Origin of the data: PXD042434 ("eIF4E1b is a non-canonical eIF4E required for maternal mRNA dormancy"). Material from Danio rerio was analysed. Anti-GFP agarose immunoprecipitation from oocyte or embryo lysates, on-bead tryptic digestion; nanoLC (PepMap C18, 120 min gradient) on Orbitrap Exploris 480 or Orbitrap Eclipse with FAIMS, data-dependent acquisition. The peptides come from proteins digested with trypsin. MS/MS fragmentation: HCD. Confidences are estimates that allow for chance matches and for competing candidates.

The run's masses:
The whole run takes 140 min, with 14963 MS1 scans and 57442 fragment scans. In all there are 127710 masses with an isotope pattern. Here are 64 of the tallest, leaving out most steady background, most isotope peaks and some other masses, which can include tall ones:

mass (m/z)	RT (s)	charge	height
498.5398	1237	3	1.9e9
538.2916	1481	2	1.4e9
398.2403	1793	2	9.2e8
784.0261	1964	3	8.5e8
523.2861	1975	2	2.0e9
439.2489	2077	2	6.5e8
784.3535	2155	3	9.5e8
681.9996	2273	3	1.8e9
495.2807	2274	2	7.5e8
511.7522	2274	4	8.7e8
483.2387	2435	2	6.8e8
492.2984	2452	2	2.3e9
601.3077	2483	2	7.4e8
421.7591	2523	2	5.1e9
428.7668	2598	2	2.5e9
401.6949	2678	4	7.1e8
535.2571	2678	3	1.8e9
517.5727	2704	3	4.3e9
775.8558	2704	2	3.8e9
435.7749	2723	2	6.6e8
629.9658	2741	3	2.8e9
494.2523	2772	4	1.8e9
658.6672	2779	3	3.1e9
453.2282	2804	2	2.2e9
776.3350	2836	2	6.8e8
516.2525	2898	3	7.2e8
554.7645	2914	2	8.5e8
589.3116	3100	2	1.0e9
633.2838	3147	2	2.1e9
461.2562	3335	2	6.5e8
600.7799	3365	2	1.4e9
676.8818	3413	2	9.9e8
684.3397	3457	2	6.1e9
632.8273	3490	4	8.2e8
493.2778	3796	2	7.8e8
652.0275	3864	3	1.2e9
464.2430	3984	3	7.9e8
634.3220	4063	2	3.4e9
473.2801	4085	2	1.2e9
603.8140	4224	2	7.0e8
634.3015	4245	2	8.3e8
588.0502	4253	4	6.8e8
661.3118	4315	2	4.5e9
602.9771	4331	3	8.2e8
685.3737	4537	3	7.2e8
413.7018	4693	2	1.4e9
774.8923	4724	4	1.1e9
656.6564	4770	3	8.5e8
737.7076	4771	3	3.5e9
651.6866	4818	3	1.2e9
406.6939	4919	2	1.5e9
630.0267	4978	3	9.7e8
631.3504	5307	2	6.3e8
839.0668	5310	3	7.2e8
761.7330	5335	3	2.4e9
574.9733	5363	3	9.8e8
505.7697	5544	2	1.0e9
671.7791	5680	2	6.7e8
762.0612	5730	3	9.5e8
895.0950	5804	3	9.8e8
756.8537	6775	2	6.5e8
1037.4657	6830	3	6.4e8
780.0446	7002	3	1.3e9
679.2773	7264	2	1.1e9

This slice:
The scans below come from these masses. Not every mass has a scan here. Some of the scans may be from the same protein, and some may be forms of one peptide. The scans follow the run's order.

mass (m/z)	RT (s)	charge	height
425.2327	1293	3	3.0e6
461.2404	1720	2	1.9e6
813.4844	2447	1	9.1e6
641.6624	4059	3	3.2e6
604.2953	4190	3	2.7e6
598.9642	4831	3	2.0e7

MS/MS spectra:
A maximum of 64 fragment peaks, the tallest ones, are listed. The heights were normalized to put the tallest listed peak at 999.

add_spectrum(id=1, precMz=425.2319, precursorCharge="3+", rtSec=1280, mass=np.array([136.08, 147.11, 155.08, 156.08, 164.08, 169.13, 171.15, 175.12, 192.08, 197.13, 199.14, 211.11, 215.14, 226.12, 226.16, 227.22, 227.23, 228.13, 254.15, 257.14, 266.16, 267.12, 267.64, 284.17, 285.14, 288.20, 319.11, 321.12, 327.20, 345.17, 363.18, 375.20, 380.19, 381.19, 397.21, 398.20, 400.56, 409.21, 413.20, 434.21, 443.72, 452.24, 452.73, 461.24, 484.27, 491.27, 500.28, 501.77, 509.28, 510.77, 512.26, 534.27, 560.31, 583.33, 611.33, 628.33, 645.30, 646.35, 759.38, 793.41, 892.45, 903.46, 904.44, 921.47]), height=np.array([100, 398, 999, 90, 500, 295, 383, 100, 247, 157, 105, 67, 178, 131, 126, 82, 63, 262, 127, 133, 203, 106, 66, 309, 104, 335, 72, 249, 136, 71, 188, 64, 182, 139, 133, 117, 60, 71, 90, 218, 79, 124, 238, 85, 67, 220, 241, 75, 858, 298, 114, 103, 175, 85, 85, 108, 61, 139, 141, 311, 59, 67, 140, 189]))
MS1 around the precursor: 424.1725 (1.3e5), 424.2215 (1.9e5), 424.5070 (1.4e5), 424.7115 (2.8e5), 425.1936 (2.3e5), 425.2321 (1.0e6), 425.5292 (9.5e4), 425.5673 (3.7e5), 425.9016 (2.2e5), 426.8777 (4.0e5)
Suggested sequence: GPVVQFHPQHK
Certainty: 99%
Ion assignments: [(147.11, "y_1 +K"), (284.17, "y_2 +H"), (509.28, "y_4 +PQ"), (646.35, "y_5 +H"), (793.41, "y_6 +F"), (397.21, "y_6++"), (921.47, "y_7 +Q"), (461.24, "y_7++"), (510.77, "y_8++ +V"), (560.31, "y_9++ +V"), (155.08, "b_2 +GP"), (254.15, "b_3 +V"), (266.16, "y_2-H2O"), (491.27, "y_4-H2O"), (904.44, "y_7-NH3"), (452.73, "y_7-NH3++"), (226.16, "a_3"), (327.20, "int VVQ"), (363.18, "int HPQ"), (375.20, "int VQF"), (413.20, "int QFH"), (512.26, "int VQFH")]

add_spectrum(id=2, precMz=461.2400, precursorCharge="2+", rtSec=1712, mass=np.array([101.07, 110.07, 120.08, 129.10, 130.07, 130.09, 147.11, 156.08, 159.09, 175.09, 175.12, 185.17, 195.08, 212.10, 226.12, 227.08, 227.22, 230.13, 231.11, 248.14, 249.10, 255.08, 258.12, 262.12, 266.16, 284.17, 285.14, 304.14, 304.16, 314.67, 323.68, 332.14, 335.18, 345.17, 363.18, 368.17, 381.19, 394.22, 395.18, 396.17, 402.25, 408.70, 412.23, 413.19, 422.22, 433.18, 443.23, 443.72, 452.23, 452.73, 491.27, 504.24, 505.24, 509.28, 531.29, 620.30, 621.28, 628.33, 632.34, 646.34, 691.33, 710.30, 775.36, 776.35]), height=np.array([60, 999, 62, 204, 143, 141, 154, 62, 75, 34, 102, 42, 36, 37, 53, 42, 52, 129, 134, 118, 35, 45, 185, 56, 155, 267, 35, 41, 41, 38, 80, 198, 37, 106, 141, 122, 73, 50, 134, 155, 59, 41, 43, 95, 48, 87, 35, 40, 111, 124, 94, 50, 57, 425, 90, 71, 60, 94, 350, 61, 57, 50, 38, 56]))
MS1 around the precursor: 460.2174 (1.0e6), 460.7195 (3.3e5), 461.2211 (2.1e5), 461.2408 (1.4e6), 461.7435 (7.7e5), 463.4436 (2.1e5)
Compared with scan 1, this peptide measures about 352.21 Da lighter. The peaks in common include scan 1's y_1, y_2, y_4 and y_5.
Suggested sequence: QFHPQHK
Certainty: 99%
Ion assignments: [(147.11, "y_1 +K"), (284.17, "y_2 +H"), (412.23, "y_3 +Q"), (509.28, "y_4 +P"), (646.34, "y_5 +H"), (323.68, "y_5++"), (413.19, "b_3 +QFH"), (775.36, "b_6 +PQH"), (129.10, "y_1-H2O"), (130.09, "y_1-NH3"), (266.16, "y_2-H2O"), (394.22, "y_3-H2O"), (491.27, "y_4-H2O"), (258.12, "b_2-H2O"), (395.18, "b_3-H2O"), (396.17, "b_3-NH3"), (620.30, "b_5-H2O"), (621.28, "b_5-NH3"), (101.07, "a_1"), (248.14, "a_2"), (452.23, "parent-H2O++"), (452.73, "parent-NH3++"), (226.12, "int PQ"), (285.14, "int FH"), (363.18, "int HPQ"), (110.07, "immonium H"), (120.08, "immonium F")]

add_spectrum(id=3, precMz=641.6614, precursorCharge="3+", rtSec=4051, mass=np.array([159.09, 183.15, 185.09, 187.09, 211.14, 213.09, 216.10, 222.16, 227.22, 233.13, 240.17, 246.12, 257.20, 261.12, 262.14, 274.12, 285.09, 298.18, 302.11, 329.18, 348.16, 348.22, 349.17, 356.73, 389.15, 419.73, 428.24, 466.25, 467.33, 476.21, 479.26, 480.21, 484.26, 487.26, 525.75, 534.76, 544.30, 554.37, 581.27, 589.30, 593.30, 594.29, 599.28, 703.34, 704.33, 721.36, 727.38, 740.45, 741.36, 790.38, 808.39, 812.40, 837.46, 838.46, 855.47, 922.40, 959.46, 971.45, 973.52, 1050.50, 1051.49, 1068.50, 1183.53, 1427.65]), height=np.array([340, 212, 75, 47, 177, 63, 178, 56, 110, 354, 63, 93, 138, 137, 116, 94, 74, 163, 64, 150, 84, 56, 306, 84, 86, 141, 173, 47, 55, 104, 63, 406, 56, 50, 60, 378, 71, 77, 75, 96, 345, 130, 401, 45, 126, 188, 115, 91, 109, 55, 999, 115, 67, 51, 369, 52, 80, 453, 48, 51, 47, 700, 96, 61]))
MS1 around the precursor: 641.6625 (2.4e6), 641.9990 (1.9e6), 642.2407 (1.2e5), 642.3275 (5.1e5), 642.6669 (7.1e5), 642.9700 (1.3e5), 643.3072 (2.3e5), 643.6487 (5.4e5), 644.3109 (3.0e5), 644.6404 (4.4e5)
Suggested sequence: KKPLSWDPYSQIMSDK
Certainty: 99%
Ion assignments: [(262.14, "y_2 +DK"), (349.17, "y_3 +S"), (480.21, "y_4 +M"), (593.30, "y_5 +I"), (721.36, "y_6 +Q"), (808.39, "y_7 +S"), (971.45, "y_8 +Y"), (1068.50, "y_9 +P"), (534.76, "y_9++"), (1183.53, "y_10 +D"), (257.20, "b_2 +KK"), (467.33, "b_4 +PL"), (554.37, "b_5 +S"), (740.45, "b_6 +W"), (855.47, "b_7 +D"), (428.24, "b_7++"), (703.34, "y_6-H2O"), (704.33, "y_6-NH3"), (790.38, "y_7-H2O"), (1050.50, "y_9-H2O"), (1051.49, "y_9-NH3"), (525.75, "y_9-H2O++"), (240.17, "b_2-NH3"), (837.46, "b_7-H2O"), (838.46, "b_7-NH3"), (419.73, "b_7-NH3++"), (183.15, "int PL-CO"), (185.09, "int DP-CO"), (211.14, "int PL"), (213.09, "int DP"), (216.10, "int SQ"), (233.13, "int PY-CO"), (246.12, "int SW-CO"), (261.12, "int PY"), (274.12, "int SW"), (298.18, "int PLS"), (302.11, "int WD"), (329.18, "int SQI"), (348.16, "int PYS"), (389.15, "int SWD"), (476.21, "int PYSQ"), (484.26, "int PLSW"), (589.30, "int PYSQI"), (599.28, "int PLSWD"), (159.09, "immonium W")]

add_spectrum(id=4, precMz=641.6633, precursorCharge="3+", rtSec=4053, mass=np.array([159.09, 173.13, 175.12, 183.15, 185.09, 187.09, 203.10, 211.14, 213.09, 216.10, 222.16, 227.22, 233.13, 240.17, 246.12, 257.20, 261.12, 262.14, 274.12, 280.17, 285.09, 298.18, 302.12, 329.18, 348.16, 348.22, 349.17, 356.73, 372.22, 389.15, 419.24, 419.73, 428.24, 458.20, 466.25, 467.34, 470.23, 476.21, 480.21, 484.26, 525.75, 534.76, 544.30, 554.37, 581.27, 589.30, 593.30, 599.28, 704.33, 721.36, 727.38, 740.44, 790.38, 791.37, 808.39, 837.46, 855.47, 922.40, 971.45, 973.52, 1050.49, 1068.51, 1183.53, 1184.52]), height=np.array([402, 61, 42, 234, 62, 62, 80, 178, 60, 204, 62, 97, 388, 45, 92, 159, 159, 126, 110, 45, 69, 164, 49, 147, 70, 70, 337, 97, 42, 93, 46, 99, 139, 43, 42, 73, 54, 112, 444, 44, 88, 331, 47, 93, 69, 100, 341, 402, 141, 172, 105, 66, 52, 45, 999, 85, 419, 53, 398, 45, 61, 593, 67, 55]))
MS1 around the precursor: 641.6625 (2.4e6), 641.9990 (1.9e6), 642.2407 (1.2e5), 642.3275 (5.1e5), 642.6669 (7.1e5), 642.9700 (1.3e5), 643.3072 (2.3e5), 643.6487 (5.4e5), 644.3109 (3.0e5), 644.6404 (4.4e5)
The same precursor as scan 3 and at about the same time. Recurring here: scan 3's y_4, y_5, y_6, y_7, y_8, y_9, y_9++ and y_10.
Suggested sequence: KKPLSWDPYSQIMSDK
Certainty: 99%
Ion assignments: [(262.14, "y_2 +DK"), (349.17, "y_3 +S"), (480.21, "y_4 +M"), (593.30, "y_5 +I"), (721.36, "y_6 +Q"), (808.39, "y_7 +S"), (971.45, "y_8 +Y"), (1068.51, "y_9 +P"), (534.76, "y_9++"), (1183.53, "y_10 +D"), (257.20, "b_2 +KK"), (467.34, "b_4 +PL"), (554.37, "b_5 +S"), (740.44, "b_6 +W"), (855.47, "b_7 +D"), (428.24, "b_7++"), (704.33, "y_6-NH3"), (790.38, "y_7-H2O"), (791.37, "y_7-NH3"), (1050.49, "y_9-H2O"), (525.75, "y_9-H2O++"), (240.17, "b_2-NH3"), (837.46, "b_7-H2O"), (419.24, "b_7-H2O++"), (419.73, "b_7-NH3++"), (183.15, "int PL-CO"), (185.09, "int DP-CO"), (211.14, "int PL"), (213.09, "int DP"), (216.10, "int SQ"), (233.13, "int PY-CO"), (246.12, "int SW-CO"), (261.12, "int PY"), (274.12, "int SW"), (280.17, "int PLS-H2O"), (298.18, "int PLS"), (302.12, "int WD"), (329.18, "int SQI"), (348.16, "int PYS"), (389.15, "int SWD"), (476.21, "int PYSQ"), (484.26, "int PLSW"), (589.30, "int PYSQI"), (599.28, "int PLSWD"), (159.09, "immonium W")]

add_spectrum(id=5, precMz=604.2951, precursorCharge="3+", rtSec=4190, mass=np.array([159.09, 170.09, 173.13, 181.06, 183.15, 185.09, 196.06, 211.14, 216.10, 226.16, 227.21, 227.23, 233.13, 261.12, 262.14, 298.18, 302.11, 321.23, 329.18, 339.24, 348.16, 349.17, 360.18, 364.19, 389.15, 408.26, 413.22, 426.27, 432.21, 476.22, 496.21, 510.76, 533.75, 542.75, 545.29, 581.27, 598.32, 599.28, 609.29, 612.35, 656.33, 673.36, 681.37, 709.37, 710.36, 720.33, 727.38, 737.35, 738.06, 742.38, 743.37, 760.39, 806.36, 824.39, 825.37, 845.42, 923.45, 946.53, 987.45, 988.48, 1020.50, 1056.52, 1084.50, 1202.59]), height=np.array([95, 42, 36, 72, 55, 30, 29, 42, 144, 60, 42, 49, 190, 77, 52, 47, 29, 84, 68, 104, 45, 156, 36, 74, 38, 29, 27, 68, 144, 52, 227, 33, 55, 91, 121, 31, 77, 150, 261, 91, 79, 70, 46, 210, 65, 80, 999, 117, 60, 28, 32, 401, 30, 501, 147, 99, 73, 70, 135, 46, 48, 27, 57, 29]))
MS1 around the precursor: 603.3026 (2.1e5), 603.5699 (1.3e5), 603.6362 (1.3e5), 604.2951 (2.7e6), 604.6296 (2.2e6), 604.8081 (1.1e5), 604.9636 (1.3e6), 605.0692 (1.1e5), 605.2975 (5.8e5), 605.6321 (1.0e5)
Suggested sequence: KPLSWDPYSQIM[+15.9949]SDK
Certainty: 99%
Ion assignments: [(262.14, "y_2 +DK"), (349.17, "y_3 +S"), (496.21, "y_4 +M[+15.9949]"), (609.29, "y_5 +I"), (737.35, "y_6 +Q"), (824.39, "y_7 +S"), (987.45, "y_8 +Y"), (1084.50, "y_9 +P"), (542.75, "y_9++"), (226.16, "b_2 +KP"), (339.24, "b_3 +L"), (426.27, "b_4 +S"), (612.35, "b_5 +W"), (727.38, "b_6 +D"), (364.19, "b_6++"), (1202.59, "b_10"), (432.21, "y_4-CH4SO"), (545.29, "y_5-CH4SO"), (673.36, "y_6-CH4SO"), (720.33, "y_6-NH3"), (360.18, "y_6-H2O++"), (760.39, "y_7-CH4SO"), (923.45, "y_8-CH4SO"), (1020.50, "y_9-CH4SO"), (510.76, "y_9-CH4SO++"), (533.75, "y_9-H2O++"), (321.23, "b_3-H2O"), (408.26, "b_4-H2O"), (709.37, "b_6-H2O"), (1056.52, "b_9-H2O"), (183.15, "int PL-CO"), (211.14, "int PL"), (216.10, "int SQ"), (233.13, "int PY-CO"), (261.12, "int PY"), (298.18, "int PLS"), (302.11, "int WD"), (329.18, "int SQI"), (348.16, "int PYS"), (389.15, "int SWD"), (476.22, "int PYSQ"), (599.28, "int PLSWD"), (159.09, "immonium W")]

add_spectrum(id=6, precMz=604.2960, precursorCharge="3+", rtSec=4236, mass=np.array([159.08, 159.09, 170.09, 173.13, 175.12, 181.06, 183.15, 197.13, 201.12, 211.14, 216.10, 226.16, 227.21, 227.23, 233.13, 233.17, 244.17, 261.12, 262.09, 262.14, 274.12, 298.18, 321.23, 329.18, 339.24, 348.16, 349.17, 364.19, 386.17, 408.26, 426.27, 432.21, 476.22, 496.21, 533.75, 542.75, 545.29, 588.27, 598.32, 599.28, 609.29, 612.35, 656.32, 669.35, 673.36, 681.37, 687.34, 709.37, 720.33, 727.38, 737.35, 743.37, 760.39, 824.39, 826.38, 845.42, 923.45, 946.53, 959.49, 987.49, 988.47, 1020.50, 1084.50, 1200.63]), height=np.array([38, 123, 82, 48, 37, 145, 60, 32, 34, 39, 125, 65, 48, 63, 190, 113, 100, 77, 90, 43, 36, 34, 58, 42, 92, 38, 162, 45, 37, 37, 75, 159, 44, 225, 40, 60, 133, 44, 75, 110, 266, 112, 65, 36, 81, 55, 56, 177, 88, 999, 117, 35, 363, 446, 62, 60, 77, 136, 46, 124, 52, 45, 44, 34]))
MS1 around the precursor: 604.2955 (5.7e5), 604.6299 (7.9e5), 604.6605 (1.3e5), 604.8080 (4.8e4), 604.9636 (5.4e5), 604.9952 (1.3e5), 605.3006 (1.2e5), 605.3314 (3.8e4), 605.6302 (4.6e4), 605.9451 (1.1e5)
Same precursor as scan 5. Shared peaks include that scan's y_2, y_3, y_4, y_5, y_6, y_7, y_9 and y_9++.
Suggested sequence: KPLSWDPYSQIM[+15.9949]SDK
Certainty: 99%
Ion assignments: [(262.14, "y_2 +DK"), (349.17, "y_3 +S"), (496.21, "y_4 +M[+15.9949]"), (609.29, "y_5 +I"), (737.35, "y_6 +Q"), (824.39, "y_7 +S"), (1084.50, "y_9 +PY"), (542.75, "y_9++"), (226.16, "b_2 +KP"), (339.24, "b_3 +L"), (426.27, "b_4 +S"), (612.35, "b_5 +W"), (727.38, "b_6 +D"), (364.19, "b_6++"), (987.49, "b_8 +PY"), (432.21, "y_4-CH4SO"), (545.29, "y_5-CH4SO"), (720.33, "y_6-NH3"), (760.39, "y_7-CH4SO"), (923.45, "y_8-CH4SO"), (1020.50, "y_9-CH4SO"), (533.75, "y_9-H2O++"), (321.23, "b_3-H2O"), (408.26, "b_4-H2O"), (709.37, "b_6-H2O"), (173.13, "int LS-CO"), (183.15, "int PL-CO"), (201.12, "int LS"), (211.14, "int PL"), (216.10, "int SQ"), (233.13, "int PY-CO"), (261.12, "int PY"), (274.12, "int SW"), (298.18, "int PLS"), (329.18, "int SQI"), (348.16, "int PYS"), (476.22, "int PYSQ"), (599.28, "int PLSWD"), (159.09, "immonium W")]

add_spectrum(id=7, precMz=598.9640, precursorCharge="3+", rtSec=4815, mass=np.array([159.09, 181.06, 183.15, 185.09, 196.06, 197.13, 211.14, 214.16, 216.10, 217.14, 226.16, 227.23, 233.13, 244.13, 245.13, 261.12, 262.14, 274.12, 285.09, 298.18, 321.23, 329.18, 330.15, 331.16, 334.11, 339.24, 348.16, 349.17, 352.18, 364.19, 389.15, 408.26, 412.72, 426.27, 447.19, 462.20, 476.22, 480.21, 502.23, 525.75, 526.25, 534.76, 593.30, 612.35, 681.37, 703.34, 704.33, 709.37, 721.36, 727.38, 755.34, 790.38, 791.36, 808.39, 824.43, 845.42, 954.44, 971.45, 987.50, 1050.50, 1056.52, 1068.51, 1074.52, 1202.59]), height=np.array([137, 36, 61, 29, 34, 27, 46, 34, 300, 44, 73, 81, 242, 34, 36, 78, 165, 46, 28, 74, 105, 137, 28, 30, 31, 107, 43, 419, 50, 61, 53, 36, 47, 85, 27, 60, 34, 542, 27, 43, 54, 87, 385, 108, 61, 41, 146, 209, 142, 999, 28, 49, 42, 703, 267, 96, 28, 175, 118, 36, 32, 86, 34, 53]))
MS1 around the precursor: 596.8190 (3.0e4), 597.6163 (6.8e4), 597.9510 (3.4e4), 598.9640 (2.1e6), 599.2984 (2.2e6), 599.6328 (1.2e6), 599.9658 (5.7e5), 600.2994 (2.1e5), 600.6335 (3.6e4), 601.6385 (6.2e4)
Against scan 5, this peptide measures about 15.99 Da lighter. The peaks in common include that scan's b_3, b_4, b_5, b_6, b_6++, b_10, y_2 and y_3. Moved by the same mass: scan 5's y_4 to 480.21, y_5 to 593.30, y_6 to 721.36, y_7 to 808.39, y_8 to 971.45.
Suggested sequence: KPLSWDPYSQIMSDK
Certainty: 99%
Ion assignments: [(262.14, "y_2 +DK"), (349.17, "y_3 +S"), (480.21, "y_4 +M"), (593.30, "y_5 +I"), (721.36, "y_6 +Q"), (808.39, "y_7 +S"), (971.45, "y_8 +Y"), (1068.51, "y_9 +P"), (534.76, "y_9++"), (226.16, "b_2 +KP"), (339.24, "b_3 +L"), (426.27, "b_4 +S"), (612.35, "b_5 +W"), (727.38, "b_6 +D"), (364.19, "b_6++"), (824.43, "b_7 +P"), (412.72, "b_7++"), (987.50, "b_8 +Y"), (1074.52, "b_9 +S"), (1202.59, "b_10 +Q"), (244.13, "y_2-H2O"), (331.16, "y_3-H2O"), (462.20, "y_4-H2O"), (703.34, "y_6-H2O"), (704.33, "y_6-NH3"), (352.18, "y_6-H2O++"), (790.38, "y_7-H2O"), (791.36, "y_7-NH3"), (1050.50, "y_9-H2O"), (525.75, "y_9-H2O++"), (321.23, "b_3-H2O"), (408.26, "b_4-H2O"), (709.37, "b_6-H2O"), (1056.52, "b_9-H2O"), (183.15, "int PL-CO"), (211.14, "int PL"), (216.10, "int SQ"), (217.14, "int IM-CO"), (233.13, "int PY-CO"), (245.13, "int IM"), (261.12, "int PY"), (274.12, "int SW"), (298.18, "int PLS"), (329.18, "int SQI"), (330.15, "int PYS-H2O"), (334.11, "int MSD"), (348.16, "int PYS"), (389.15, "int SWD"), (447.19, "int IMSD"), (476.22, "int PYSQ"), (502.23, "int LSWD"), (159.09, "immonium W"), (526.25, "y_9-H2O++ iso1")]

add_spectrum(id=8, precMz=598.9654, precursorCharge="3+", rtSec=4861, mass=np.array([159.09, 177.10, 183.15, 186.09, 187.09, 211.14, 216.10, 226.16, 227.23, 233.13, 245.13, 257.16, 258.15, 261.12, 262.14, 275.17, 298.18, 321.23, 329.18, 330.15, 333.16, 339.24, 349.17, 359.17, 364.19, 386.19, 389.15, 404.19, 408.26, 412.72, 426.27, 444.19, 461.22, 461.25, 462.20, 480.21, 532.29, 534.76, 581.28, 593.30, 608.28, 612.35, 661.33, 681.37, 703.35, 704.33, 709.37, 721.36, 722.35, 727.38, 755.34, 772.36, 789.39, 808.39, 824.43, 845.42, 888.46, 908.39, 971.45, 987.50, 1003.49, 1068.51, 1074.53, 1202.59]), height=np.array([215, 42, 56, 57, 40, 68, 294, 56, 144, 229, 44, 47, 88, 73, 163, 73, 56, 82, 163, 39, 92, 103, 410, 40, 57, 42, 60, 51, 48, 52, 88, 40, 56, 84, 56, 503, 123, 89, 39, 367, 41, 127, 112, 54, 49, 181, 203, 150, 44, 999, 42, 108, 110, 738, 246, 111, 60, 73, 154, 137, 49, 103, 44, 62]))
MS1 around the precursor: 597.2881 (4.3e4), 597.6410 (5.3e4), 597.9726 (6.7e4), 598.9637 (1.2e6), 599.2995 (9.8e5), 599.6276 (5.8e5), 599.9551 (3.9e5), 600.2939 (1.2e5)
The same precursor as scan 7. Shared peaks include scan 7's y_3, y_4, y_5, y_6, y_7, y_8, y_9 and y_9++.
Suggested sequence: KPLSWDPYSQIMSDK
Certainty: 99%
Ion assignments: [(262.14, "y_2 +DK"), (349.17, "y_3 +S"), (480.21, "y_4 +M"), (593.30, "y_5 +I"), (721.36, "y_6 +Q"), (808.39, "y_7 +S"), (971.45, "y_8 +Y"), (1068.51, "y_9 +P"), (534.76, "y_9++"), (226.16, "b_2 +KP"), (339.24, "b_3 +L"), (426.27, "b_4 +S"), (612.35, "b_5 +W"), (727.38, "b_6 +D"), (364.19, "b_6++"), (824.43, "b_7 +P"), (412.72, "b_7++"), (987.50, "b_8 +Y"), (1074.53, "b_9 +S"), (1202.59, "b_10 +Q"), (462.20, "y_4-H2O"), (703.35, "y_6-H2O"), (704.33, "y_6-NH3"), (321.23, "b_3-H2O"), (408.26, "b_4-H2O"), (709.37, "b_6-H2O"), (183.15, "int PL-CO"), (211.14, "int PL"), (216.10, "int SQ"), (233.13, "int PY-CO"), (245.13, "int IM"), (261.12, "int PY"), (298.18, "int PLS"), (329.18, "int SQI"), (389.15, "int SWD"), (159.09, "immonium W")]

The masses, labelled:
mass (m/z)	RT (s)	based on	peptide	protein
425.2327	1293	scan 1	GPVVQFHPQHK	patl2
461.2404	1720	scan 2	QFHPQHK	patl2
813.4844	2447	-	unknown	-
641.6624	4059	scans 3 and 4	KKPLSWDPYSQIMSDK	patl2
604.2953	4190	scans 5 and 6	KPLSWDPYSQIM[+15.9949]SDK	patl2
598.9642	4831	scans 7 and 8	KPLSWDPYSQIMSDK	patl2

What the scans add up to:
- Scans 1, 2, 3, 4, 5, 6, 7 and 8: 4 peptides of PAT1 homolog 2 (patl2, E7FAC4). These scans cover residues 325-335 and 347-362 of its 714 residues.